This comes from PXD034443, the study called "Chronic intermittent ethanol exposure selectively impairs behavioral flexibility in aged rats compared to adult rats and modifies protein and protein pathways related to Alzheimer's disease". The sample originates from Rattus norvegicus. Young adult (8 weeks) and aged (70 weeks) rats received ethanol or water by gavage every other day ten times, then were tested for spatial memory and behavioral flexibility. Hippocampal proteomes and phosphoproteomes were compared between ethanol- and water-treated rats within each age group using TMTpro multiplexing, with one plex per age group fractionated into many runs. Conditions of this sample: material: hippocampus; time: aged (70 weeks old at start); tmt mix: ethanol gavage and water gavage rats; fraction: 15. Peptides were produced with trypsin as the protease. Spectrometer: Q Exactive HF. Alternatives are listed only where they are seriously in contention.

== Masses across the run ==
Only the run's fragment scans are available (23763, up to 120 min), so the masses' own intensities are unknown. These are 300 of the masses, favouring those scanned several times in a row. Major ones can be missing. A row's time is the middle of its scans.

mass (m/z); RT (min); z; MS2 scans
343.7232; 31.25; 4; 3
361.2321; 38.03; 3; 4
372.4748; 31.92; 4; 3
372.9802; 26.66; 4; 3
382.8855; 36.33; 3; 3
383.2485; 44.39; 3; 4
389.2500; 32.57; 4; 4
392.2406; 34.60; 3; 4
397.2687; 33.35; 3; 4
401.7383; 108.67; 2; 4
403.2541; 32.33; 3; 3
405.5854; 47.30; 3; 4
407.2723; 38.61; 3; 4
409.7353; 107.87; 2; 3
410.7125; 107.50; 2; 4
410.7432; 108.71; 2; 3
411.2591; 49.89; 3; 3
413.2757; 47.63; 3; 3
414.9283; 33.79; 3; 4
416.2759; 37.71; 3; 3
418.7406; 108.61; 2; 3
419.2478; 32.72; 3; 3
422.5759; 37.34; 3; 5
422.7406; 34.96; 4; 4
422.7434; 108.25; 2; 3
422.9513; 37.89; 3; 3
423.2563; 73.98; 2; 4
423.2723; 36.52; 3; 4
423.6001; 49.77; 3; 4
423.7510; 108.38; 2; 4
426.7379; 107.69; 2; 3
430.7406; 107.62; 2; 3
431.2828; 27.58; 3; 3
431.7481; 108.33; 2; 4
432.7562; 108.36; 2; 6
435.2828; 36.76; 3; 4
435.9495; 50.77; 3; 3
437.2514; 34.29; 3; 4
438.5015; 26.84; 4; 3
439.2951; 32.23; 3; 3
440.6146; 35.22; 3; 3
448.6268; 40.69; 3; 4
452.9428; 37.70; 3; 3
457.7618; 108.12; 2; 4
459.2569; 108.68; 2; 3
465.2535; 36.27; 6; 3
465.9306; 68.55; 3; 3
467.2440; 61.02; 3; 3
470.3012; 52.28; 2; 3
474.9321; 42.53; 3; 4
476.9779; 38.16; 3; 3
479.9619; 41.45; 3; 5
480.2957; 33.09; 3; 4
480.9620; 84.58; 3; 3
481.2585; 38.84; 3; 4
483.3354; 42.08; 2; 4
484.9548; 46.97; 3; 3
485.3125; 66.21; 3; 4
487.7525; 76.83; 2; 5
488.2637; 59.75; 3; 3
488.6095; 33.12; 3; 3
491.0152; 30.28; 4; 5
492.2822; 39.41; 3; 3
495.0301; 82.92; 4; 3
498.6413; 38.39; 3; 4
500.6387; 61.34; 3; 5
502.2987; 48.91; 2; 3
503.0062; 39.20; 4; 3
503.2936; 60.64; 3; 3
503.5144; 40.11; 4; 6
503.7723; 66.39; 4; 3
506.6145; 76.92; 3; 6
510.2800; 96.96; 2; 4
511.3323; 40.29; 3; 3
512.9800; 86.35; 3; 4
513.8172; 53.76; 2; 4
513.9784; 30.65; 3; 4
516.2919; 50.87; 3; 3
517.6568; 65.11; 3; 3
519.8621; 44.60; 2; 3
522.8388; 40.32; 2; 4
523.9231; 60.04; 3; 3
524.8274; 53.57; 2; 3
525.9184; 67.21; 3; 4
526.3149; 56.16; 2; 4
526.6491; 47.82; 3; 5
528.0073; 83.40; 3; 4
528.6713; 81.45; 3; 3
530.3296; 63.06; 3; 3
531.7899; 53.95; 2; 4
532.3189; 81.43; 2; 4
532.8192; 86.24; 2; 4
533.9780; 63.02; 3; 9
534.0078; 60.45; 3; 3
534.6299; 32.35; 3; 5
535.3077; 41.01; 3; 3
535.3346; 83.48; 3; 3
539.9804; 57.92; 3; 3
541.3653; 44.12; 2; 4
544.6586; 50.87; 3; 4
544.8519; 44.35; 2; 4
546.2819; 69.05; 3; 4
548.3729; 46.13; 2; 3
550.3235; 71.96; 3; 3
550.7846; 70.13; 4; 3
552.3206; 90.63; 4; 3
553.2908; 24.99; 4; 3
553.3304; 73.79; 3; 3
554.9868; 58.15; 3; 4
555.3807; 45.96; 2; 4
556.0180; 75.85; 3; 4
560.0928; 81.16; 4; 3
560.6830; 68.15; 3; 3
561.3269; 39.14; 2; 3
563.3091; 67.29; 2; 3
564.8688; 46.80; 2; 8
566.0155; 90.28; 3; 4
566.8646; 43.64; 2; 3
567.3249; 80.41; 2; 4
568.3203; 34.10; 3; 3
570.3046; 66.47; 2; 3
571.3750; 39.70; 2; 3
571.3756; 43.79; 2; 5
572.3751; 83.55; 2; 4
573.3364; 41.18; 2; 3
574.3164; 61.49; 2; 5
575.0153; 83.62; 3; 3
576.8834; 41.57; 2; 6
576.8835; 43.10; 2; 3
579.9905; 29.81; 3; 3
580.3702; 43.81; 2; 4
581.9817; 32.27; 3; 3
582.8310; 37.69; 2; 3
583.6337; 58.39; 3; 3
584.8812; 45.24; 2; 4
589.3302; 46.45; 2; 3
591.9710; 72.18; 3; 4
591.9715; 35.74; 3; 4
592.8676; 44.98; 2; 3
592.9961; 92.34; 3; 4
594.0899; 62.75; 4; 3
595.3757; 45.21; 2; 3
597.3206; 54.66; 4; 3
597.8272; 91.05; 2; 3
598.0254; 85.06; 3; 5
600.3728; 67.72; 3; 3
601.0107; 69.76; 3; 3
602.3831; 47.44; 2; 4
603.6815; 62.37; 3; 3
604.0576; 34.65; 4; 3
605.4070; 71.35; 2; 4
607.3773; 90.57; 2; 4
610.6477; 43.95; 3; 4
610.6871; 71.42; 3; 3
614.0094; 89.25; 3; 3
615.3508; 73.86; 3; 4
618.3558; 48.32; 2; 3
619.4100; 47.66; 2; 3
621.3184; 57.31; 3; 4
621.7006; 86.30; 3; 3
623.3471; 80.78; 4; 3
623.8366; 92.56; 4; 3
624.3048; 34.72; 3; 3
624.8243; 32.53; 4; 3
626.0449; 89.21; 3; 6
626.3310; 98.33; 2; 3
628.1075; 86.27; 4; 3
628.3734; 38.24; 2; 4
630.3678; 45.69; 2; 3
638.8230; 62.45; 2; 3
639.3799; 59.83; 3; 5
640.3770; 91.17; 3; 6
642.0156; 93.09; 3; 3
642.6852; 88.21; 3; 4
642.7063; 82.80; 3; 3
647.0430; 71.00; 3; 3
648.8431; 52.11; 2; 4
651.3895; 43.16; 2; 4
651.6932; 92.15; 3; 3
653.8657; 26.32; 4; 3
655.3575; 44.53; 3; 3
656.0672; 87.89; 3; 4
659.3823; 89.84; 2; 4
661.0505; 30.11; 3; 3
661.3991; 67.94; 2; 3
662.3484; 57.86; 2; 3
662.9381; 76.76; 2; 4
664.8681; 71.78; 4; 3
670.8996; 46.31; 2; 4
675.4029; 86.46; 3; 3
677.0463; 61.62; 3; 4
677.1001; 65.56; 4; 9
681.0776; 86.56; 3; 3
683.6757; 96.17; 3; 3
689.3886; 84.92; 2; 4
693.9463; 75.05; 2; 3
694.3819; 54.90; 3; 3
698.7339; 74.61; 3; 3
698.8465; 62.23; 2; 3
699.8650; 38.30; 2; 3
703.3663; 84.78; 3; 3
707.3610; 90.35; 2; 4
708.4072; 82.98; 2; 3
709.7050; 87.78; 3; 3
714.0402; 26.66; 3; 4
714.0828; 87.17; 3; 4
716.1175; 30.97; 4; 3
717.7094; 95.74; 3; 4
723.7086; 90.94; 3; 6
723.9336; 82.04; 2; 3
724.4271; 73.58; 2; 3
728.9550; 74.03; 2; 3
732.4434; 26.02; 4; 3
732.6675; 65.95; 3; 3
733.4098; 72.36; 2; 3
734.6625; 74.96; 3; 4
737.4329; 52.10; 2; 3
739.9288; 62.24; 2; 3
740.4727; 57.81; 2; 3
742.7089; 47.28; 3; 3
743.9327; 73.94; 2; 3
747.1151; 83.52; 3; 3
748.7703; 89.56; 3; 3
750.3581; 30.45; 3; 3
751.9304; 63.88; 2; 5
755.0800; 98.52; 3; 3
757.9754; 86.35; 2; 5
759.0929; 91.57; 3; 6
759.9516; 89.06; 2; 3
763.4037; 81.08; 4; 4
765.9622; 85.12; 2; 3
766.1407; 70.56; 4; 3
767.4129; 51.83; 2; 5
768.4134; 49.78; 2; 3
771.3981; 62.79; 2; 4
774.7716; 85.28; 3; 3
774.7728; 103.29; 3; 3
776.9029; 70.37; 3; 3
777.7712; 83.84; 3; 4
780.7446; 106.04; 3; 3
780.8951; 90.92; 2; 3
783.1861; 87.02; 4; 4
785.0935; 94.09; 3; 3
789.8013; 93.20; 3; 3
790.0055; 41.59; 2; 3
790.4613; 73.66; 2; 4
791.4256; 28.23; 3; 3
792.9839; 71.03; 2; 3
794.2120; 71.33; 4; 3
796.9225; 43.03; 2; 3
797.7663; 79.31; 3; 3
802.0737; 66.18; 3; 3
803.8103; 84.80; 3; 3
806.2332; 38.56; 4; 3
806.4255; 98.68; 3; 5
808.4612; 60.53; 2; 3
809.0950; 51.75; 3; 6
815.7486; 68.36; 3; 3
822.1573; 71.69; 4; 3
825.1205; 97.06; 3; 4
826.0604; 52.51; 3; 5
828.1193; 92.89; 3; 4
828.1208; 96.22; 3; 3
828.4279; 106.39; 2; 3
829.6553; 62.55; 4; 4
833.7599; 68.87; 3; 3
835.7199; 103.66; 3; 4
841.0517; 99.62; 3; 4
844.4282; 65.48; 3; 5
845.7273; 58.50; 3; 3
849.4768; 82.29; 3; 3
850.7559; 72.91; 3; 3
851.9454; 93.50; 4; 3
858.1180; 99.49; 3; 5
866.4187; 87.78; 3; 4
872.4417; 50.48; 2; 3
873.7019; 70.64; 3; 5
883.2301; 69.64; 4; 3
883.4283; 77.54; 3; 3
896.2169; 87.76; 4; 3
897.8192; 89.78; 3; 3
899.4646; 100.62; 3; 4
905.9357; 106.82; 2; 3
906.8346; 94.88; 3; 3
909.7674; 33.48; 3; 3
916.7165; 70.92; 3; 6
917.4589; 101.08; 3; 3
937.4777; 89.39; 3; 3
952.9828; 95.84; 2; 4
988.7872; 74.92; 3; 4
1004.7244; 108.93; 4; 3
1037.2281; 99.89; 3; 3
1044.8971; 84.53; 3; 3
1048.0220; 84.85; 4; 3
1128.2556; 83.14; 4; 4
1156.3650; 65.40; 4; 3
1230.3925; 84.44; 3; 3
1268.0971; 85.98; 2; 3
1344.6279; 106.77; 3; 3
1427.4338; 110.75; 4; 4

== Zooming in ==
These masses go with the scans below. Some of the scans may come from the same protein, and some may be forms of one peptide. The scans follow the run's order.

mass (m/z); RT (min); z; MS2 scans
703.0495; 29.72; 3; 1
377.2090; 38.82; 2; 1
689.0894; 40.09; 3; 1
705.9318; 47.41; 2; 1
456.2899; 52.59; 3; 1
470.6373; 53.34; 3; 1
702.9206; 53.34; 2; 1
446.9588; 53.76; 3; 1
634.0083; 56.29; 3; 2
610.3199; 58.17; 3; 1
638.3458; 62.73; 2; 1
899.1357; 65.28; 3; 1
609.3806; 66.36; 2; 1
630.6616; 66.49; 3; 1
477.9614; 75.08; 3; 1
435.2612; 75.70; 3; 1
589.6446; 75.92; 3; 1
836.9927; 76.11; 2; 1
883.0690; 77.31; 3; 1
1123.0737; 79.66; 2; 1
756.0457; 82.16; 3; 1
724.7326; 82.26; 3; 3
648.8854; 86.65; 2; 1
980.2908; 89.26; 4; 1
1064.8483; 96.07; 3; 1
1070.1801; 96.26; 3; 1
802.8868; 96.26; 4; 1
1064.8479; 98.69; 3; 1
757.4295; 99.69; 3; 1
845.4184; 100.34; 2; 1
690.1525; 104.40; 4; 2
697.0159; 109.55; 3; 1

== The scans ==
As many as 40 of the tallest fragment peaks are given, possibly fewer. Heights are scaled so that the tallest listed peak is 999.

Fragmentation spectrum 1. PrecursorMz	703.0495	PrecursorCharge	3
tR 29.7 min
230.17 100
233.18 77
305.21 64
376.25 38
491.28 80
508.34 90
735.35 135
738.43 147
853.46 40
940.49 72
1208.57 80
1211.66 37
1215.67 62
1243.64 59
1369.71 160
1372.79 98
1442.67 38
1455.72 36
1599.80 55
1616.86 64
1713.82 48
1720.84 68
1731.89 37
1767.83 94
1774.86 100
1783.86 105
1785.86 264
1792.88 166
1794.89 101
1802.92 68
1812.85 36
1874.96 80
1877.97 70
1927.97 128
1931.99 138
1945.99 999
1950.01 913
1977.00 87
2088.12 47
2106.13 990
Interpreted peaks: 1369.71: b(7), 738.43: y(4), 735.35: b(4), 1372.79: y(7), 508.34: y(2), 491.28: b(2), 940.49: y(6), 305.21: intact tag, 1616.86: y(9), 1599.80: b(9), 853.46: y(5), 376.25: b(1), 1731.89: y(10)
Interpretation: [TMTpro]-ADEDK[TMTpro]SDTEGK[TMTpro]
Posterior probability: 0.99
Other candidates: none close

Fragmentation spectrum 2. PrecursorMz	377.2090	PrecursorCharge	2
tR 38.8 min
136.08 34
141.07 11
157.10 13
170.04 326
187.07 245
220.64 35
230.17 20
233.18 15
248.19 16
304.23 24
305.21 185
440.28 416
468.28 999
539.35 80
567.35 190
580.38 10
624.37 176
Interpreted peaks: -
Interpretation: no confident match

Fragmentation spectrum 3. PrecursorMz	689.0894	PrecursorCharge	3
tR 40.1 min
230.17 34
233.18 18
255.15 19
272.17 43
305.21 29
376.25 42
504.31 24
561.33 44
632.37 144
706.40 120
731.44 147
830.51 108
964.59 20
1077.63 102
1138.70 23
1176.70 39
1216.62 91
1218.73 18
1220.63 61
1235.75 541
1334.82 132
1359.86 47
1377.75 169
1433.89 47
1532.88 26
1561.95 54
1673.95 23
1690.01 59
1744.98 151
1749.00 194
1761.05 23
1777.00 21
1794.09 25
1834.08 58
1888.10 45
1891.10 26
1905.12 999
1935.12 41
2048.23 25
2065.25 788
Interpreted peaks: 2065.25: p, 1235.75: y(8), 731.44: b(6), 632.37: b(5), 1334.82: y(9), 706.40: y(6), 830.51: b(7), 1690.01: y(14), 1561.95: y(12), 1433.89: y(10), 1359.86: b(9), 561.33: b(4), 272.17: y(2), 376.25: b(1), 305.21: intact tag, 1794.09: b(13), 504.31: b(3), 1138.70: y(7), 964.59: internal-PK[TMTpro]PSHL, 255.15: y(2)-NH3, 1218.73: y(8)-NH3
Interpretation: [TMTpro]-AGAGAVVPK[TMTpro]PSHLPR
Posterior probability: 0.99
Other candidates: none close

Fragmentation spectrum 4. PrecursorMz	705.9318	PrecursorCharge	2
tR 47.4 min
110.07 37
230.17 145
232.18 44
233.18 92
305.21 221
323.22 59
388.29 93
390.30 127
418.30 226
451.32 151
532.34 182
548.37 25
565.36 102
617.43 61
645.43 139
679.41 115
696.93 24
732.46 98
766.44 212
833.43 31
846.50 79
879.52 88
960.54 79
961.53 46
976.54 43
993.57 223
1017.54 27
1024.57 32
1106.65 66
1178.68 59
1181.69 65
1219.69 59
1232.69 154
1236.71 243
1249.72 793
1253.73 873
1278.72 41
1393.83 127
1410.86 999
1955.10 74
Interpreted peaks: 1410.86: p, 418.30: b(1), 993.57: y(6), 305.21: intact tag, 766.44: y(4), 532.34: b(2), 451.32: y(1), 645.43: b(3), 390.30: a(1), 679.41: y(3), 565.36: y(2), 732.46: b(4), 879.52: y(5), 846.50: b(5), 960.54: b(6), 617.43: a(3), 976.54: y(6)-NH3, 696.93: p-H2O²⁺
Interpretation: [TMTpro]-INLSNNK[TMTpro]
Posterior probability: 0.99
Other candidates: none close

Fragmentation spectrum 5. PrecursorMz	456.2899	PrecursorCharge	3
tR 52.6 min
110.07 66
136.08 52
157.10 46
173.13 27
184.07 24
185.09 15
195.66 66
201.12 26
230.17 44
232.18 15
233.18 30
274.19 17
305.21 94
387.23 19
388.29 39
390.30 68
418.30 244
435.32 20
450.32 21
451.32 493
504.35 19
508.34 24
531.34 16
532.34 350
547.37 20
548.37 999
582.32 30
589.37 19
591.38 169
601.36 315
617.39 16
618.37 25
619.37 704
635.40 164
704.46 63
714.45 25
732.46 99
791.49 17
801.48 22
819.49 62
Interpreted peaks: 548.37: y(2), 619.37: b(3), 451.32: y(1), 532.34: b(2), 601.36: b(3)-H2O, 418.30: b(1), 591.38: a(3), 635.40: y(3), 732.46: b(4), 305.21: intact tag, 390.30: a(1), 704.46: a(4), 819.49: b(5), 157.10: internal-SP-CO, 173.13: internal-SL-CO, 201.12: internal-SL, 714.45: b(4)-H2O, 801.48: b(5)-H2O, 504.35: a(2), 791.49: a(5), 617.39: y(3)-H2O, 185.09: internal-SP
Interpretation: [TMTpro]-INSLSPK[TMTpro]
Posterior probability: 0.99
Other candidates: none close

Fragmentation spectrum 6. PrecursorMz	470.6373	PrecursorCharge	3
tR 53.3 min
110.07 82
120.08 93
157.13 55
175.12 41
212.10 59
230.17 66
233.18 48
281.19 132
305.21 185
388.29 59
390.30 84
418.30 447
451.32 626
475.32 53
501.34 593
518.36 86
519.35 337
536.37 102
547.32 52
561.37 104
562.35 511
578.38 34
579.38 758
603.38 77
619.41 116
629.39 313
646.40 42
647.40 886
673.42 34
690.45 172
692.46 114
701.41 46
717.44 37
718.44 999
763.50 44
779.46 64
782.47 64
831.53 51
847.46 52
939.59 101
Interpreted peaks: 718.44: b(4), 647.40: b(3), 579.38: y(2), 451.32: y(1), 501.34: b(2)-H2O, 562.35: y(2)-NH3, 418.30: b(1), 519.35: b(2), 629.39: b(3)-H2O, 305.21: intact tag, 690.45: a(4), 619.41: a(3), 692.46: y(3), 561.37: y(2)-H2O, 390.30: a(1), 831.53: b(5), 701.41: b(4)-NH3, 763.50: y(4)
Interpretation: [TMTpro]-ITQALQK[TMTpro]
Posterior probability: 0.90
Other candidates: [TMTpro]-LTQAIQK[TMTpro] (0.05)

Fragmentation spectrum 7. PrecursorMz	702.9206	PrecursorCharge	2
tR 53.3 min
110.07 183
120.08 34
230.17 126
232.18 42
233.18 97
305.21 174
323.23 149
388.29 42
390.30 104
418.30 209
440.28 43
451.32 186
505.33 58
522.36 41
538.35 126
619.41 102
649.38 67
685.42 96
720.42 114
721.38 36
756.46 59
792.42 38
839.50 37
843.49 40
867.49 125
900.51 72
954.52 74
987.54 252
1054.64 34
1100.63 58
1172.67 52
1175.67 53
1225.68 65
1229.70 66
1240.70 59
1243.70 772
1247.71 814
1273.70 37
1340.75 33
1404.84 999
Interpreted peaks: 1404.84: p, 987.54: y(7), 418.30: b(1), 451.32: y(1), 305.21: intact tag, 538.35: y(2), 867.49: b(6), 720.42: b(5), 390.30: a(1), 685.42: y(3), 954.52: b(7), 900.51: y(6), 649.38: b(4), 756.46: y(4), 505.33: b(2), 843.49: y(5), 839.50: a(6), 120.08: imm(F)
Interpretation: [TMTpro]-ISGSAFSK[TMTpro]
Posterior probability: 0.99
Other candidates: none close

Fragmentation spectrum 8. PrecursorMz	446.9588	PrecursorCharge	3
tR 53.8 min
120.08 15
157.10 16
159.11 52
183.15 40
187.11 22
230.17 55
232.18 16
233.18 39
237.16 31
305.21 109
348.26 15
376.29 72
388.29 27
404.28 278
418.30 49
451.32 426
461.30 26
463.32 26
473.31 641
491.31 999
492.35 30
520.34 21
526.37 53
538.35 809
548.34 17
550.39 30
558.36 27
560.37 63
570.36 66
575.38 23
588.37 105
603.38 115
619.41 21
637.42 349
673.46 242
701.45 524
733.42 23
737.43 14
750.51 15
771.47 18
Interpreted peaks: 451.32: y(1), 637.42: y(3), 603.38: b(3), 305.21: intact tag, 418.30: b(1), 550.39: y(2), 575.38: a(3), 619.41: y(3)-H2O, 771.47: b(5)-H2O
Interpretation: [TMTpro]-IGQVSVK[TMTpro]
Posterior probability: 0.55
Other candidates: [TMTpro]-LGQVSVK[TMTpro] (0.35); [TMTpro]-VSPIVSK[TMTpro] with an M+1 precursor (0.05)

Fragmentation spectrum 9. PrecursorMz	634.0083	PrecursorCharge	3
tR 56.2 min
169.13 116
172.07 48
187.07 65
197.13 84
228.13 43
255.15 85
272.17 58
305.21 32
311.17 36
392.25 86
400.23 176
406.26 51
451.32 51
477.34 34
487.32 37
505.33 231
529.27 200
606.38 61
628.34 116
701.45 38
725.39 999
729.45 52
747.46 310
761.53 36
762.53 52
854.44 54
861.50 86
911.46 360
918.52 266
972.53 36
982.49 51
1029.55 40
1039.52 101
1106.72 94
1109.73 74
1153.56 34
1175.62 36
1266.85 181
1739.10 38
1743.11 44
Interpreted peaks: 725.39: y(7), 911.46: y(9), 747.46: b(4), 918.52: b(6), 505.33: b(2), 529.27: y(5), 400.23: y(4), 628.34: y(6), 169.13: internal-PV-CO, 1039.52: y(11), 392.25: b(1), 861.50: b(5), 255.15: y(2)-NH3, 197.13: internal-PV, 187.07: internal-GE, 606.38: a(3), 272.17: y(2), 854.44: y(8), 729.45: b(4)-H2O, 982.49: y(10), 172.07: internal-NG, 228.13: internal-LN, 1029.55: b(8)-NH3, 487.32: b(2)-H2O, 972.53: b(7)-NH3, 1175.62: b(9), 1153.56: y(12), 477.34: a(2), 305.21: intact tag
Interpretation: [TMTpro]-SLELNGAGEPVEGAPR
Posterior probability: 0.99
Other candidates: none close

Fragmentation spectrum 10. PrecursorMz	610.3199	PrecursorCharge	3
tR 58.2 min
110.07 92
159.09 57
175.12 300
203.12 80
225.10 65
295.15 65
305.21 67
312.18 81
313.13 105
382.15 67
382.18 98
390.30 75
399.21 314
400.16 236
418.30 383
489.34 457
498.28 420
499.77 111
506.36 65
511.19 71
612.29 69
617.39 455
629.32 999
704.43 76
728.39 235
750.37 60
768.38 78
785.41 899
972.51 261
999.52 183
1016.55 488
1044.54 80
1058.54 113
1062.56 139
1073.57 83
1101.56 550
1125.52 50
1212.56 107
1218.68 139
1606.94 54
Interpreted peaks: 629.32: y(5), 785.41: y(7), 1101.56: b(8), 1016.55: a(7), 489.34: b(2), 617.39: b(3), 498.28: y(4), 418.30: b(1), 399.21: y(3), 175.12: y(1), 728.39: y(6), 1212.56: y(11), 382.18: y(3)-NH3, 110.07: imm(H), 1073.57: a(8), 312.18: y(2), 1044.54: b(7), 768.38: y(7)-NH3, 704.43: b(4), 390.30: a(1), 612.29: y(5)-NH3, 305.21: intact tag, 295.15: y(2)-NH3, 225.10: internal-SH, 159.09: imm(W), 1125.52: y(10)
Interpretation: [TMTpro]-LAQSN[Ammonia-loss]GWGVMVSHR
Posterior probability: 0.70
Other candidates: none close

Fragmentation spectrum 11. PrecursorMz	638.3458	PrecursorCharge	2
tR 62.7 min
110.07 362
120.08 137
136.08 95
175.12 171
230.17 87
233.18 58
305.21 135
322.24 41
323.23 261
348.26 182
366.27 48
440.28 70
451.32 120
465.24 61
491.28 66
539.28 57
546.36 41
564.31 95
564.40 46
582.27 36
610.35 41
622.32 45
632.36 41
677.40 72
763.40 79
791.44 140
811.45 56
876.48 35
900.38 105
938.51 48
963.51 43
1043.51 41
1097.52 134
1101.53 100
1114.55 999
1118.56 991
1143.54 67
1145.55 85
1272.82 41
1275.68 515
Interpreted peaks: 1275.68: p, 175.12: y(1), 791.44: b(4), 120.08: imm(F), 305.21: intact tag, 564.31: b(2), 136.08: imm(Y), 677.40: b(3), 465.24: b(1), 811.45: y(6), 938.51: b(5), 582.27: y(4)-NH3
Interpretation: [TMTpro]-C[Carbamidomethyl]VLNFYR
Posterior probability: 0.99
Other candidates: none close

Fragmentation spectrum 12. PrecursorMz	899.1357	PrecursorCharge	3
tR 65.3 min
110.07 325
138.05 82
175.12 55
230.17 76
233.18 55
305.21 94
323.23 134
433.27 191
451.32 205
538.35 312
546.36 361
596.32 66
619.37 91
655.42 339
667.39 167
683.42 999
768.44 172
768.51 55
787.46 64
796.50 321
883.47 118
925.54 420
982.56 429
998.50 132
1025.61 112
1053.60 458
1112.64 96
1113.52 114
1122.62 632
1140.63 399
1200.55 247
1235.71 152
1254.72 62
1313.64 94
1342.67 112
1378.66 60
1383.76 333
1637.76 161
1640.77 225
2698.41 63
Interpreted peaks: 683.42: b(3), 1122.62: b(8)-H2O, 1053.60: b(7), 982.56: b(6), 925.54: b(5), 1140.63: b(8), 546.36: b(2), 655.42: a(3), 110.07: imm(H), 796.50: b(4), 538.35: y(2), 1200.55: y(8), 451.32: y(1), 433.27: b(1), 768.44: y(4), 667.39: y(3), 1235.71: b(9)-H2O, 998.50: y(6), 883.47: y(5), 1113.52: y(7), 1025.61: a(7), 1112.64: a(8), 305.21: intact tag, 1313.64: y(9), 768.51: a(4)
Interpretation: [TMTpro]-QLHIEGASLELSDDDTESK[TMTpro]
Posterior probability: 0.99
Other candidates: none close

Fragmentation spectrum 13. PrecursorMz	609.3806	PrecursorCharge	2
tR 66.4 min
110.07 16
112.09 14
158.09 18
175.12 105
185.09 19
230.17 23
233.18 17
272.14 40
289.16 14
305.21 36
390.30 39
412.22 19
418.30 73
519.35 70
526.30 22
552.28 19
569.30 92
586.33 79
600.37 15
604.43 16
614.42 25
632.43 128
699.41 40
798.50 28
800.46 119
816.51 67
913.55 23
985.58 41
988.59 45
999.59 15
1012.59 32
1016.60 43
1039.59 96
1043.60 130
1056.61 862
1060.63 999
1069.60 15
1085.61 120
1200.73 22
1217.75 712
Interpreted peaks: 1217.75: p, 632.43: b(3), 800.46: y(7), 175.12: y(1), 569.30: y(5)-NH3, 586.33: y(5), 418.30: b(1), 519.35: b(2), 816.51: b(5), 699.41: y(6), 272.14: y(2)-NH3, 390.30: a(1), 305.21: intact tag, 798.50: b(5)-H2O, 614.42: b(3)-H2O, 412.22: internal-PSIN, 158.09: y(1)-NH3, 604.43: a(3), 600.37: p-H2O²⁺, 289.16: y(2), 112.09: imm(R-NH3)
Interpretation: [TMTpro]-ITLPSINR
Posterior probability: 0.99
Other candidates: none close

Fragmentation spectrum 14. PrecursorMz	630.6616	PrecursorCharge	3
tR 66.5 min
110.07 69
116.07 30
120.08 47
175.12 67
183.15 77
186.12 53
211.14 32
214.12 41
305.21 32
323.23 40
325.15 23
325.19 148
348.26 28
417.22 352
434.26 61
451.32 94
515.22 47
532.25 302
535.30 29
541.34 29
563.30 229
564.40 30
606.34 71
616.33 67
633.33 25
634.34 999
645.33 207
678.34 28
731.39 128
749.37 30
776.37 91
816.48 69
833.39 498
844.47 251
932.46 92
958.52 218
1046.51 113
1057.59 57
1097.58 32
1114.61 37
Interpreted peaks: 634.34: b(3), 833.39: y(8), 417.22: y(4), 532.25: y(5), 844.47: b(5), 563.30: b(2), 958.52: b(6), 645.33: y(6), 325.19: internal-PIN, 731.39: b(4), 1046.51: y(10), 932.46: y(9), 776.37: y(7), 183.15: internal-PI-CO, 606.34: a(3), 816.48: a(5), 616.33: b(3)-H2O, 175.12: y(1), 434.26: b(1), 1057.59: b(7), 186.12: internal-NV-CO, 515.22: y(5)-NH3, 214.12: internal-NV, 1114.61: b(8), 1097.58: b(8)-NH3, 211.14: internal-PI, 305.21: intact tag, 535.30: a(2)
Interpretation: [TMTpro]-EEAPINVGMLN[Deamidated]GGQR
Posterior probability: 0.99
Other candidates: none close

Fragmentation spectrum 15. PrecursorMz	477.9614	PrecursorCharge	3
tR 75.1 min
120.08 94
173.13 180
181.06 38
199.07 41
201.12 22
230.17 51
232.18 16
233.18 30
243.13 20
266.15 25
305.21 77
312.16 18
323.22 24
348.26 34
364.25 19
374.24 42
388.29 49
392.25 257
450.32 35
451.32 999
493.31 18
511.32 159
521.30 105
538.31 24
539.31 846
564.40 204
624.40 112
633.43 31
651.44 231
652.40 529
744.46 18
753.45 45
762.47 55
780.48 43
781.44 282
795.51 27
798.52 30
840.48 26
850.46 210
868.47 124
Interpreted peaks: 451.32: y(1), 539.31: b(2), 652.40: b(3), 781.44: b(4), 392.25: b(1), 651.44: y(3), 850.46: b(5)-H2O, 564.40: y(2), 173.13: internal-SL-CO, 511.32: a(2), 868.47: b(5), 624.40: a(3), 521.30: b(2)-H2O, 120.08: imm(F), 305.21: intact tag, 762.47: y(4)-H2O, 753.45: a(4), 780.48: y(4), 633.43: y(3)-H2O, 840.48: a(5), 201.12: internal-SL, 243.13: internal-LE, 364.25: a(1)
Interpretation: [TMTpro]-SFLESLK[TMTpro]
Posterior probability: 0.99
Other candidates: none close

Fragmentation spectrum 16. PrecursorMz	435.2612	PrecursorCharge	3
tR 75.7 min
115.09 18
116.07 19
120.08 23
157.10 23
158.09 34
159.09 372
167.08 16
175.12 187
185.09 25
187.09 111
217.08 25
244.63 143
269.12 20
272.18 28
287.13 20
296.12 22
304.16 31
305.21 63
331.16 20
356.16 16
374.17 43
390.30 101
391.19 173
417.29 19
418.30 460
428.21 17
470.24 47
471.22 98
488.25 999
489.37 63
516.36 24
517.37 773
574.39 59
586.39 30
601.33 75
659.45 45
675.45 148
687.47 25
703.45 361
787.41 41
Interpreted peaks: 488.25: y(4), 517.37: b(2), 418.30: b(1), 159.09: imm(W), 703.45: b(3), 175.12: y(1), 391.19: y(3), 675.45: a(3), 244.63: y(4)²⁺, 390.30: a(1), 471.22: y(4)-NH3, 601.33: y(5), 489.37: a(2), 305.21: intact tag, 470.24: y(4)-H2O, 374.17: y(3)-NH3, 787.41: y(6), 158.09: y(1)-NH3, 304.16: y(2), 217.08: internal-SE, 185.09: internal-PS, 157.10: internal-PS-CO, 287.13: y(2)-NH3, 167.08: internal-PS-H2O
Interpretation: [TMTpro]-LVWIPSER
Posterior probability: 0.99
Other candidates: none close

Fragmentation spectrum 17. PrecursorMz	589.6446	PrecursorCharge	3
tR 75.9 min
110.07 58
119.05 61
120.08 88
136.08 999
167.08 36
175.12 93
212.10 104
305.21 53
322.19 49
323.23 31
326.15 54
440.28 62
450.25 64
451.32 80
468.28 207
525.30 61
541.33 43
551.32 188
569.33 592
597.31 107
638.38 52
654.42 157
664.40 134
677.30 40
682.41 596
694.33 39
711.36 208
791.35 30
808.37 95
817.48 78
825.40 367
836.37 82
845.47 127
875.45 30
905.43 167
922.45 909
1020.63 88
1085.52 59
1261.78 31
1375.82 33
Interpreted peaks: 136.08: imm(Y), 922.45: y(7), 682.41: b(3), 569.33: b(2), 825.40: y(6), 711.36: y(5), 468.28: b(1), 551.32: b(2)-H2O, 905.43: y(7)-NH3, 654.42: a(3), 664.40: b(3)-H2O, 845.47: b(4), 597.31: y(4), 212.10: internal-PN, 808.37: y(6)-NH3, 175.12: y(1), 120.08: imm(F), 817.48: a(4), 450.25: y(3), 440.28: a(1), 1085.52: y(8), 326.15: internal-PNN, 305.21: intact tag, 322.19: y(2), 541.33: a(2), 694.33: y(5)-NH3
Interpretation: [TMTpro]-YTLYPNNFQFR
Posterior probability: 0.99
Other candidates: none close

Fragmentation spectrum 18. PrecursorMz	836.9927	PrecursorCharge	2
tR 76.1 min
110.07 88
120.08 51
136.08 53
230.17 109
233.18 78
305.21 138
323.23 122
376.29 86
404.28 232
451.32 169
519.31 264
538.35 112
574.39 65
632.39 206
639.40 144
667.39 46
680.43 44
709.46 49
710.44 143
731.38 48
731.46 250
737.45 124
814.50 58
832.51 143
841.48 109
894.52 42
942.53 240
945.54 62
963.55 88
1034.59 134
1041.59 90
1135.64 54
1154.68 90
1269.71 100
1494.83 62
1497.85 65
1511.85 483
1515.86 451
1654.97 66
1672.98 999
Interpreted peaks: 1672.98: p, 519.31: b(2), 731.46: b(4), 942.53: y(6), 404.28: b(1), 632.39: b(3), 451.32: y(1), 639.40: y(3), 710.44: y(4), 832.51: b(5), 305.21: intact tag, 1034.59: b(7), 538.35: y(2), 841.48: y(5), 1269.71: y(9), 1154.68: y(8), 1041.59: y(7), 963.55: b(6), 376.29: a(1), 945.54: b(6)-H2O, 814.50: b(5)-H2O, 1135.64: b(8)
Interpretation: [TMTpro]-VDLVTMATSK[TMTpro]
Posterior probability: 0.99
Other candidates: none close

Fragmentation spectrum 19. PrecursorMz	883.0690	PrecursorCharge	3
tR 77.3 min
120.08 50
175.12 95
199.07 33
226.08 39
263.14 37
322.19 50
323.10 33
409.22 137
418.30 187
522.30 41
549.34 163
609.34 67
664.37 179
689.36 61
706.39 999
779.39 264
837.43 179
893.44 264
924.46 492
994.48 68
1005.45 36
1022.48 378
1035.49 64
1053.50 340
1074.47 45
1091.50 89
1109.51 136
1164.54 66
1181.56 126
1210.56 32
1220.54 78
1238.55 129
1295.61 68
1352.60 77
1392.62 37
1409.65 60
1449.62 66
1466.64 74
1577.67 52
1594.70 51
Interpreted peaks: 706.39: y(6), 924.46: y(8), 1022.48: b(6), 1053.50: y(9), 893.44: b(5), 779.39: b(4), 418.30: b(1), 664.37: b(3), 837.43: y(7), 549.34: b(2), 409.22: y(3), 1109.51: b(7), 1238.55: b(8), 1181.56: y(10), 175.12: y(1), 1091.50: b(7)-H2O, 1220.54: b(8)-H2O, 1352.60: b(9), 1466.64: b(10), 994.48: a(6), 1295.61: y(11), 609.34: y(5), 1164.54: y(10)-NH3, 1449.62: b(10)-NH3, 1035.49: y(9)-H2O, 689.36: y(6)-NH3, 1409.65: y(12), 1577.67: b(11)-NH3, 1594.70: b(11), 322.19: y(2), 120.08: imm(F), 522.30: y(4), 1392.62: y(12)-NH3, 1005.45: b(6)-NH3, 1210.56: a(8)
Interpretation: [TMTpro]-LMDDNESENNQESMPSLSFR
Posterior probability: 0.99
Other candidates: none close

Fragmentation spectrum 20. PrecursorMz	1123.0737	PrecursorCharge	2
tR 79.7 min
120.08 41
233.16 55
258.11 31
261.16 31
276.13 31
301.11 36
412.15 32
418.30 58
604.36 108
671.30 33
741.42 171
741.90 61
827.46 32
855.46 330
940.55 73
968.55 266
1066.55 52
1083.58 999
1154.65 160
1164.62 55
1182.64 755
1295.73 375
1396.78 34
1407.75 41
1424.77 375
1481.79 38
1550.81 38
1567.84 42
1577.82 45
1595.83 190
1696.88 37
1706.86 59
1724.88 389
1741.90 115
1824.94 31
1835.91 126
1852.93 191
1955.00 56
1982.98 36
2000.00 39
Interpreted peaks: 1083.58: b(7), 1182.64: b(8), 1724.88: b(13), 1295.73: b(9), 1424.77: b(10), 855.46: b(5), 968.55: b(6), 1852.93: b(14), 1595.83: b(12), 741.42: b(4), 1154.65: a(8), 1835.91: b(14)-NH3, 604.36: b(3), 940.55: a(6), 1706.86: b(13)-H2O, 418.30: b(1), 1164.62: b(8)-H2O, 233.16: internal-FI-CO, 1066.55: b(7)-NH3, 1577.82: b(12)-H2O, 1567.84: a(12), 1407.75: b(10)-NH3, 120.08: imm(F), 2000.00: b(15), 1481.79: b(11), 1696.88: a(13), 1982.98: b(15)-NH3, 301.11: internal-EGN, 1396.78: a(10), 827.46: a(5), 258.11: internal-EQ, 261.16: internal-FI, 1824.94: a(14), 276.13: internal-QF
Interpretation: [TMTpro]-LGEHNIDVLEGNEQFIN
Posterior probability: 0.99
Other candidates: none close

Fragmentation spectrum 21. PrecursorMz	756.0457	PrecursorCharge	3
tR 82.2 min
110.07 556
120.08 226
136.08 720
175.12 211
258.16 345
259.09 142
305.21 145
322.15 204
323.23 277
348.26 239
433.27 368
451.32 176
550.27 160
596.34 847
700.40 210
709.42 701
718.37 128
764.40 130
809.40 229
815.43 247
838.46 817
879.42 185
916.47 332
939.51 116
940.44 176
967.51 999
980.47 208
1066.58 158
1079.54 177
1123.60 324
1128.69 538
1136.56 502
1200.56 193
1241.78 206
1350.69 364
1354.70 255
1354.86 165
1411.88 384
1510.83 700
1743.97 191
Interpreted peaks: 967.51: b(5), 596.34: b(2), 838.46: b(4), 136.08: imm(Y), 709.42: b(3), 1136.56: y(10)-CH4SO, 433.27: b(1), 258.16: y(2)-CH4SO, 916.47: y(8)-CH4SO, 1123.60: b(7), 815.43: y(7)-CH4SO, 175.12: y(1), 700.40: y(6)-CH4SO, 980.47: y(8), 322.15: y(2), 1200.56: y(10), 879.42: y(7), 1079.54: y(9)-CH4SO, 550.27: y(4), 1066.58: b(6), 305.21: intact tag, 259.09: internal-EE, 764.40: y(6), 939.51: a(5)
Interpretation: [TMTpro]-QYLEEVGYTDTILDM[Oxidation]R
Posterior probability: 0.99
Other candidates: none close

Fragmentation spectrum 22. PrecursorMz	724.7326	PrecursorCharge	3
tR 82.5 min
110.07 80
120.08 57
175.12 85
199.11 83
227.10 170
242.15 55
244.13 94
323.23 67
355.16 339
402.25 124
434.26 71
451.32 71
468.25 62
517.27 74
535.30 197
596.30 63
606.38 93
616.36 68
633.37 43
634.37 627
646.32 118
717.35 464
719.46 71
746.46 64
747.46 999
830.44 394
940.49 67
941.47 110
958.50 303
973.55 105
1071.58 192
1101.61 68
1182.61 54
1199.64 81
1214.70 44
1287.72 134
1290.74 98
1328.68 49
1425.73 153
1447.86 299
Interpreted peaks: 747.46: b(4), 634.37: b(3), 717.35: y(6), 830.44: y(7), 355.16: internal-PEQ, 958.50: y(8), 535.30: b(2), 1071.58: y(9), 227.10: internal-PE, 1425.73: y(12), 402.25: y(3), 646.32: y(5), 941.47: y(8)-NH3, 973.55: b(6), 606.38: a(3), 175.12: y(1), 199.11: internal-PE-CO, 1199.64: y(10), 517.27: y(4), 434.26: b(1), 719.46: a(4), 1101.61: b(7), 616.36: b(3)-H2O, 940.49: y(8)-H2O, 596.30: internal-PEQLQ, 468.25: internal-IPEQ, 242.15: internal-QL, 1182.61: y(10)-NH3, 1328.68: y(11), 1214.70: b(8)
Interpretation: [TMTpro]-ETVIPEQLQIAEDNLR
Posterior probability: 0.99
Other candidates: none close

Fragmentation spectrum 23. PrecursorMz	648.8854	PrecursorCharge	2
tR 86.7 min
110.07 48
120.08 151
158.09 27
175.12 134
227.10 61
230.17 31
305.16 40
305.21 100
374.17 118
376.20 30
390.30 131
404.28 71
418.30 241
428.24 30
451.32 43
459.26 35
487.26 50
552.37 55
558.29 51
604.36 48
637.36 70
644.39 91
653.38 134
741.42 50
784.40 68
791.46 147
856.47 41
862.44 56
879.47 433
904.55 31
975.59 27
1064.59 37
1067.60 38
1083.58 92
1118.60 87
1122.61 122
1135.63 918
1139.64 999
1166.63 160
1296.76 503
Interpreted peaks: 1296.76: p, 879.47: y(7), 418.30: b(1), 120.08: imm(F), 791.46: b(4), 653.38: y(5), 175.12: y(1), 390.30: a(1), 374.17: internal-PEF, 305.21: intact tag, 644.39: b(3), 862.44: y(7)-NH3, 558.29: internal-PEFIA, 487.26: internal-PEFI, 305.16: y(2)-NH3, 904.55: b(5), 376.20: y(3)-NH3, 975.59: b(6), 158.09: y(1)-NH3
Interpretation: [TMTpro]-IPEFIAFR
Posterior probability: 0.99
Other candidates: none close

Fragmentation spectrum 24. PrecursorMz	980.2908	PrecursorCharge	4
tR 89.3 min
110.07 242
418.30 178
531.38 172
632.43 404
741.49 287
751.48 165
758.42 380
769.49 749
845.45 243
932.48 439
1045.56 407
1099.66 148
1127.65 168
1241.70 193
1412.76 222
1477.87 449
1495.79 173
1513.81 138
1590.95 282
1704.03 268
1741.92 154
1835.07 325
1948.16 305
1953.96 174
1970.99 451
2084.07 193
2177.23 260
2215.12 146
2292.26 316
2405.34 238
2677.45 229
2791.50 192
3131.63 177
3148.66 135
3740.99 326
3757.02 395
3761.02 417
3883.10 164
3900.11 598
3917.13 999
Interpreted peaks: 769.49: b(4), 1970.99: b(15), 1477.87: y(11), 932.48: y(9), 1045.56: y(10), 632.43: b(3), 758.42: y(7), 1835.07: y(14), 2292.26: y(18), 1948.16: y(15), 741.49: a(4), 1590.95: y(12), 1704.03: y(13), 2177.23: y(17), 845.45: y(8), 110.07: imm(H), 2405.34: y(19), 2677.45: y(22), 1412.76: b(10), 1241.70: b(8), 2084.07: b(16), 2791.50: y(23), 418.30: b(1), 3131.63: y(26)-H2O, 1953.96: b(15)-NH3, 1495.79: b(11)-H2O, 531.38: b(2), 1127.65: b(7), 751.48: b(4)-H2O, 1741.92: b(13), 1099.66: a(7), 2215.12: b(17), 1513.81: b(11)
Interpretation: [TMTpro]-IITHPNFNGNTLDNDIMLIK[TMTpro]LSSPATLNSR
Posterior probability: 0.99
Other candidates: none close

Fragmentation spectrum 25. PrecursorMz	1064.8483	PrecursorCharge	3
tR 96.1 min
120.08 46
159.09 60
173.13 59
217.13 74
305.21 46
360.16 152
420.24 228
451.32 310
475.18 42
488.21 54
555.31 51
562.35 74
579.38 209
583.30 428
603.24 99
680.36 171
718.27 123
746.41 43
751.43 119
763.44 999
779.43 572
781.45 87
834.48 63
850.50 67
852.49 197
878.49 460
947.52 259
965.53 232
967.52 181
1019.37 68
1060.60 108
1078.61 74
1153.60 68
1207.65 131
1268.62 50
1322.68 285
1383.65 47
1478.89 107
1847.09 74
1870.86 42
Interpreted peaks: 763.44: y(3)-H2O, 779.43: b(4), 878.49: b(5), 583.30: b(2), 451.32: y(1), 1322.68: b(9), 947.52: b(6)-H2O, 965.53: b(6), 420.24: b(1), 579.38: y(2), 852.49: y(4), 967.52: y(5), 680.36: b(3), 360.16: internal-DPF, 1207.65: b(8), 718.27: internal-PFDQDD, 751.43: a(4), 1060.60: b(7)-H2O, 603.24: internal-PFDQD, 781.45: y(3), 562.35: y(2)-NH3, 1078.61: b(7), 1153.60: y(6), 850.50: a(5), 834.48: y(4)-H2O, 159.09: imm(W), 488.21: internal-PFDQ, 555.31: a(2), 1268.62: y(7), 1383.65: y(8), 305.21: intact tag, 120.08: imm(F), 475.18: internal-DPFD, 1870.86: y(12)
Interpretation: [TMTpro]-DYPVVSIEDPFDQDDWDAW[Oxidation]QK[TMTpro]
Posterior probability: 0.90
Other candidates: none close

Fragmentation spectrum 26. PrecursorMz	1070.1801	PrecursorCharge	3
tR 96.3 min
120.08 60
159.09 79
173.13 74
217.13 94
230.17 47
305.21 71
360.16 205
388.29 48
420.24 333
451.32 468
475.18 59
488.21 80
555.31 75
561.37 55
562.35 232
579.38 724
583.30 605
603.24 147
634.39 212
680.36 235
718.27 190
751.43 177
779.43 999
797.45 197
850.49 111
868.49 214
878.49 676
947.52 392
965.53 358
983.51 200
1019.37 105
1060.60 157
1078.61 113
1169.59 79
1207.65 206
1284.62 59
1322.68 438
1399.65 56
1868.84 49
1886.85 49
Relative to scan 25, the neutral mass is about 16.00 Da heavier. Recurring here: that scan's b(4), b(5), b(6), b(7), b(8), b(9), y(1) and y(2). Shifted by that mass: that scan's y(3) to 797.45, y(4) to 868.49, y(5) to 983.51, y(6) to 1169.59, y(7) to 1284.62.
Interpreted peaks: 779.43: b(4), 579.38: y(2), 878.49: b(5), 583.30: b(2), 451.32: y(1), 1322.68: b(9), 947.52: b(6)-H2O, 965.53: b(6), 420.24: b(1), 680.36: b(3), 562.35: y(2)-NH3, 868.49: y(4), 1207.65: b(8), 360.16: internal-DPF, 983.51: y(5), 797.45: y(3), 718.27: internal-PFDQDD, 751.43: a(4), 1060.60: b(7)-H2O, 603.24: internal-PFDQD, 1078.61: b(7), 488.21: internal-PFDQ, 159.09: imm(W), 1169.59: y(6), 555.31: a(2), 305.21: intact tag, 120.08: imm(F), 475.18: internal-DPFD, 1284.62: y(7), 1399.65: y(8), 561.37: y(2)-H2O, 1886.85: y(12), 1868.84: y(12)-H2O
Interpretation: [TMTpro]-DYPVVSIEDPFDQDDWDAW[Dioxidation]QK[TMTpro]
Posterior probability: 0.90
Other candidates: none close

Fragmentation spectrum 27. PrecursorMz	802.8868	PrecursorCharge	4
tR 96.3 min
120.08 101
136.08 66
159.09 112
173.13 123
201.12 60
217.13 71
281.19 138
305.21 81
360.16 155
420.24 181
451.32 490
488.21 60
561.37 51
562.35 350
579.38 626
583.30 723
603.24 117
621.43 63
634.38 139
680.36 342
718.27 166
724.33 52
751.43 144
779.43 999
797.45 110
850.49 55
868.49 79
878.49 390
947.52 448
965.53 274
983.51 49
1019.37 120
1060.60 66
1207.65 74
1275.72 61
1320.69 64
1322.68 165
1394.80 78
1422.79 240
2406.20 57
The same neutral mass as scan 26, at another charge and at about the same time. The peaks in common include scan 26's b(6), b(8), b(9), y(1), y(2), y(3), y(4) and y(5).
Interpreted peaks: 779.43: b(4), 583.30: b(2), 579.38: y(2), 451.32: y(1), 947.52: b(6)-H2O, 878.49: b(5), 562.35: y(2)-NH3, 680.36: b(3), 965.53: b(6), 420.24: b(1), 718.27: internal-PFDQDD, 1322.68: b(9), 360.16: internal-DPF, 751.43: a(4), 173.13: internal-SI-CO, 603.24: internal-PFDQD, 159.09: imm(W), 797.45: y(3), 120.08: imm(F), 305.21: intact tag, 868.49: y(4), 1207.65: b(8), 1060.60: b(7)-H2O, 136.08: imm(Y), 488.21: internal-PFDQ, 201.12: internal-SI, 561.37: y(2)-H2O, 983.51: y(5)
Interpretation: [TMTpro]-DYPVVSIEDPFDQDDWDAW[Dioxidation]QK[TMTpro]
Posterior probability: 0.90
Other candidates: none close

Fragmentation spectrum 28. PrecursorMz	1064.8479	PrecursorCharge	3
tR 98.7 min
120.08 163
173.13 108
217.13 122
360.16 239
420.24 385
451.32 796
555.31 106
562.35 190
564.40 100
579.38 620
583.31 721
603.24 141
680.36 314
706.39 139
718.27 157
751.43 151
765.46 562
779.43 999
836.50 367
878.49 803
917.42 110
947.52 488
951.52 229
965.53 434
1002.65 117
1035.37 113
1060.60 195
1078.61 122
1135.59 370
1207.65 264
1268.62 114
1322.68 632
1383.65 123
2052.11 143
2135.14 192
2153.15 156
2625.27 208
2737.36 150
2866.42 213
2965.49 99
The same precursor as scan 25, but 3 min later. A modification may sit on another residue here, which would move the fragments between the two sites. Recurring here: scan 25's b(6), b(7), b(8), b(9), y(1), y(2), y(7) and y(8).
Interpreted peaks: 779.43: b(4), 878.49: b(5), 451.32: y(1), 583.31: b(2), 1322.68: b(9), 579.38: y(2), 765.46: y(3), 947.52: b(6)-H2O, 965.53: b(6), 420.24: b(1), 1135.59: y(6)-H2O, 836.50: y(4), 680.36: b(3), 1207.65: b(8), 360.16: internal-DPF, 951.52: y(5), 1060.60: b(7)-H2O, 562.35: y(2)-NH3, 120.08: imm(F), 718.27: internal-PFDQDD, 751.43: a(4), 603.24: internal-PFDQD, 1383.65: y(8), 1078.61: b(7), 1268.62: y(7), 555.31: a(2)
Interpretation: [TMTpro]-DYPVVSIEDPFDQDDW[Oxidation]DAWQK[TMTpro]
Posterior probability: 0.75
Other candidates: none close

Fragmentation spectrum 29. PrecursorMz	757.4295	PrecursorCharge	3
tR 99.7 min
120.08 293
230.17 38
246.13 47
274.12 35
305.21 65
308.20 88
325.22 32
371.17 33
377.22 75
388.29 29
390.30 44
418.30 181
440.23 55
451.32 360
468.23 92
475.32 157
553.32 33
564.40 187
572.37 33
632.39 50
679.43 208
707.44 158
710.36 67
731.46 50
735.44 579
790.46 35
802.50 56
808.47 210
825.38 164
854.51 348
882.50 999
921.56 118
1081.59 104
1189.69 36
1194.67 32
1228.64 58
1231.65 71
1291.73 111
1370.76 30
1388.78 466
Interpreted peaks: 882.50: b(5), 735.44: b(4), 1388.78: y(9), 451.32: y(1), 854.51: a(5), 120.08: imm(F), 808.47: y(4), 679.43: y(3), 564.40: y(2), 418.30: b(1), 707.44: a(4), 475.32: b(2), 921.56: y(5), 1291.73: y(8), 1081.59: y(6), 468.23: internal-PPLC[Carbamidomethyl], 308.20: internal-PPL, 710.36: internal-PPLC[Carbamidomethyl]LE, 305.21: intact tag, 246.13: internal-LC[Carbamidomethyl]-CO, 390.30: a(1), 1189.69: b(8), 274.12: internal-LC[Carbamidomethyl], 790.46: y(4)-H2O, 371.17: internal-PLC[Carbamidomethyl], 572.37: b(3), 1194.67: y(7), 1370.76: y(9)-H2O
Interpretation: [TMTpro]-IGPYFPPLC[Carbamidomethyl]LEDLK[TMTpro]
Posterior probability: 0.99
Other candidates: none close

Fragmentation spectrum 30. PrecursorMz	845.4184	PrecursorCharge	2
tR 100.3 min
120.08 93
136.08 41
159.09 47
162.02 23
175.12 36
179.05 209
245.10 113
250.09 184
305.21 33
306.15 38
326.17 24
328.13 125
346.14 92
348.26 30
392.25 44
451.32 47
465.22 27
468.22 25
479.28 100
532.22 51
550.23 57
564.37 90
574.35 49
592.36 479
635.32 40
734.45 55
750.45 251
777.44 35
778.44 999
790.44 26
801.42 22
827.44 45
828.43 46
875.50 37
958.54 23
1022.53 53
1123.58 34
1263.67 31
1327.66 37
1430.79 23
Interpreted peaks: 778.44: b(4), 592.36: b(3), 750.45: a(4), 179.05: y(1), 250.09: y(2), 328.13: internal-PM[Oxidation]T-H2O, 245.10: internal-PM[Oxidation], 479.28: b(2), 120.08: imm(F), 346.14: internal-PM[Oxidation]T, 564.37: a(3), 550.23: internal-PM[Oxidation]TFG, 1022.53: b(6), 532.22: internal-WPM[Oxidation]T, 574.35: b(3)-H2O, 159.09: imm(W), 392.25: b(1), 306.15: internal-TFG, 875.50: b(5), 1327.66: b(9), 1123.58: b(7), 305.21: intact tag, 1263.67: b(9)-CH4SO
Interpretation: [TMTpro]-SSLWPM[Oxidation]TFGLAC[Carbamidomethyl]
Posterior probability: 0.98
Other candidates: none close

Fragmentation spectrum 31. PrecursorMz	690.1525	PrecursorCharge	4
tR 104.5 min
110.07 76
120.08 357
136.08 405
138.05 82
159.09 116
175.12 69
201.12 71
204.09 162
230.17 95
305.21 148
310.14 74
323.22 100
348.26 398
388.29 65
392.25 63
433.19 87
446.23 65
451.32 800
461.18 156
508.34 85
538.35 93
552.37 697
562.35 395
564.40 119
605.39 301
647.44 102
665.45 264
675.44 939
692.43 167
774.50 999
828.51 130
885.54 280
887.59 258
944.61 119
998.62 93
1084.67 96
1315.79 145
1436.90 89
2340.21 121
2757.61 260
Interpreted peaks: 774.50: b(5), 675.44: b(4), 451.32: y(1), 552.37: y(2), 136.08: imm(Y), 562.35: b(3), 885.54: y(5), 665.45: y(3), 887.59: b(6), 305.21: intact tag, 1315.79: b(11), 828.51: y(4), 944.61: b(7), 647.44: y(3)-H2O, 1084.67: b(9)-H2O, 998.62: y(6), 201.12: internal-SL
Interpretation: [TMTpro]-GSLLVLGSANVDESLLGYLTK[TMTpro]
Posterior probability: 0.99
Other candidates: none close

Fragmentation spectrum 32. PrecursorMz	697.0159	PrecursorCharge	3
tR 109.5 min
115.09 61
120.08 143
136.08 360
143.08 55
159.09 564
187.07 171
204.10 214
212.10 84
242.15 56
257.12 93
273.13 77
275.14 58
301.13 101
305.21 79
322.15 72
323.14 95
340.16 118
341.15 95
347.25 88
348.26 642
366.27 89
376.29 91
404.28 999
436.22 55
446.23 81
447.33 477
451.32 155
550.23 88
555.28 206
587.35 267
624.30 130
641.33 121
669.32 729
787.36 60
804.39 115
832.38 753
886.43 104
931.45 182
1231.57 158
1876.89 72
Interpreted peaks: 404.28: b(1), 832.38: b(4), 669.32: b(3), 159.09: imm(W), 136.08: imm(Y), 204.10: y(2), 555.28: b(2), 931.45: b(5), 187.07: y(2)-NH3, 1231.57: b(7), 641.33: a(3), 804.39: a(4), 301.13: internal-NW, 257.12: y(3)-H2O, 376.29: a(1), 305.21: intact tag, 273.13: internal-NW-CO, 115.09: internal-AA-CO, 275.14: y(3), 242.15: internal-IQ, 143.08: internal-AA
Interpretation: [TMTpro]-VC[Trioxidation]NYVNWIQQTIAAN
Posterior probability: 0.90
Other candidates: none close

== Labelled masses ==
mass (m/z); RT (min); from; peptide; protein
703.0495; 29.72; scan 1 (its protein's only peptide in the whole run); [TMTpro]-ADEDK[TMTpro]SDTEGK[TMTpro]; Tceal5 (rests on one peptide)
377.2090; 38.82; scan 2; unknown; -
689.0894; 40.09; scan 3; [TMTpro]-AGAGAVVPK[TMTpro]PSHLPR; Ndufs7
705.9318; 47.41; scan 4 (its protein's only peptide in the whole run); [TMTpro]-INLSNNK[TMTpro]; Slit1 (or a close relative) (rests on one peptide)
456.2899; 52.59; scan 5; [TMTpro]-INSLSPK[TMTpro]; Lgi1
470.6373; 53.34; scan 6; [TMTpro]-ITQALQK[TMTpro]; Fcho2
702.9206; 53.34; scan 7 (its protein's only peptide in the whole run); [TMTpro]-ISGSAFSK[TMTpro]; Pde10a (rests on one peptide)
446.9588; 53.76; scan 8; [TMTpro]-IGQVSVK[TMTpro] (I or L uncertain); Ddhd2
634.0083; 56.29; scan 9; [TMTpro]-SLELNGAGEPVEGAPR; Strn4
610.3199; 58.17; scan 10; [TMTpro]-LAQSN[Ammonia-loss]GWGVMVSHR (uncertain); Eno1 (or a close relative), if the peptide is right
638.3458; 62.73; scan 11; [TMTpro]-C[Carbamidomethyl]VLNFYR; Kcnd3
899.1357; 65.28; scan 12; [TMTpro]-QLHIEGASLELSDDDTESK[TMTpro]; Myh10
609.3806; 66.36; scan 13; [TMTpro]-ITLPSINR; Ddhd2
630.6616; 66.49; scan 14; [TMTpro]-EEAPINVGMLN[Deamidated]GGQR; Ddhd2
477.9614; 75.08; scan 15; [TMTpro]-SFLESLK[TMTpro]; Pbld
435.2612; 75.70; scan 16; [TMTpro]-LVWIPSER; Myh10
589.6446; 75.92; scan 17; [TMTpro]-YTLYPNNFQFR; Hexa
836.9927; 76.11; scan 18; [TMTpro]-VDLVTMATSK[TMTpro]; Nadsyn1
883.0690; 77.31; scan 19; [TMTpro]-LMDDNESENNQESMPSLSFR; Kcnd3
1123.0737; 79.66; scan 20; [TMTpro]-LGEHNIDVLEGNEQFIN; Trypsin (P00761) of Sus scrofa, a contaminant
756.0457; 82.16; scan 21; [TMTpro]-QYLEEVGYTDTILDM[Oxidation]R; Strn4
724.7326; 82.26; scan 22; [TMTpro]-ETVIPEQLQIAEDNLR; Slc44a1
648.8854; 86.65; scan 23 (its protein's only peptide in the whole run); [TMTpro]-IPEFIAFR; Naa25 (rests on one peptide)
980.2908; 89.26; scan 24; [TMTpro]-IITHPNFNGNTLDNDIMLIK[TMTpro]LSSPATLNSR; Trypsin (P00761) of Sus scrofa, a contaminant
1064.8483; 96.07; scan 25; [TMTpro]-DYPVVSIEDPFDQDDWDAW[Oxidation]QK[TMTpro]; Eno1
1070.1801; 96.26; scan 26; [TMTpro]-DYPVVSIEDPFDQDDWDAW[Dioxidation]QK[TMTpro]; Eno1
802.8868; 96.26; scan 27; [TMTpro]-DYPVVSIEDPFDQDDWDAW[Dioxidation]QK[TMTpro]; Eno1
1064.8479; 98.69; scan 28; [TMTpro]-DYPVVSIEDPFDQDDW[Oxidation]DAWQK[TMTpro] (uncertain); Eno1, if the peptide is right
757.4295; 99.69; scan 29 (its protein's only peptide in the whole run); [TMTpro]-IGPYFPPLC[Carbamidomethyl]LEDLK[TMTpro]; Lipase maturation factor (A6HD36) (rests on one peptide)
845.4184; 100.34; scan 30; [TMTpro]-SSLWPM[Oxidation]TFGLAC[Carbamidomethyl]; Ndufs7
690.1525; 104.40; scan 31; [TMTpro]-GSLLVLGSANVDESLLGYLTK[TMTpro]; Nadsyn1
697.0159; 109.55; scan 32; [TMTpro]-VC[Trioxidation]NYVNWIQQTIAAN; Trypsin (P00761) of Sus scrofa, a contaminant

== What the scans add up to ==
- Scans 3 and 30: 2 peptides of NADH dehydrogenase [ubiquinone] iron-sulfur protein 7, mitochondrial (Ndufs7, F7ELE5). These scans cover residues 101-115 and 135-146 of its 271 residues.
- Scans 8, 13 and 14: 3 peptides of DDHD domain containing 2 (Ddhd2, D3ZJ91). These scans cover residues 288-295, 474-480 and 632-646 of its 699 residues.
- Scans 9 and 21: 2 peptides of Striatin 4 (Strn4, A0A8I6AK86). These scans cover residues 179-194 and 205-220 of its 759 residues.
- Scans 11 and 19: 2 peptides of A-type voltage-gated potassium channel KCND3 (Kcnd3, Q62897). These scans cover residues 93-99 and 147-166 of its 655 residues.
- Scans 12 and 16: 2 peptides of Myosin-10 (Myh10, Q9JLT0). These scans cover residues 35-42 and 1945-1963 of its 1976 residues.
- Scans 18 and 31: 2 peptides of Glutamine-dependent NAD(+) synthetase (Nadsyn1, Q812E8). These scans cover residues 213-222 and 508-528 of its 725 residues.
- Scans 20, 24 and 32: 3 peptides of Trypsin (P00761, Sus scrofa), a common contaminant. These scans cover residues 58-74, 78-107 and 217-231 of its 231 residues.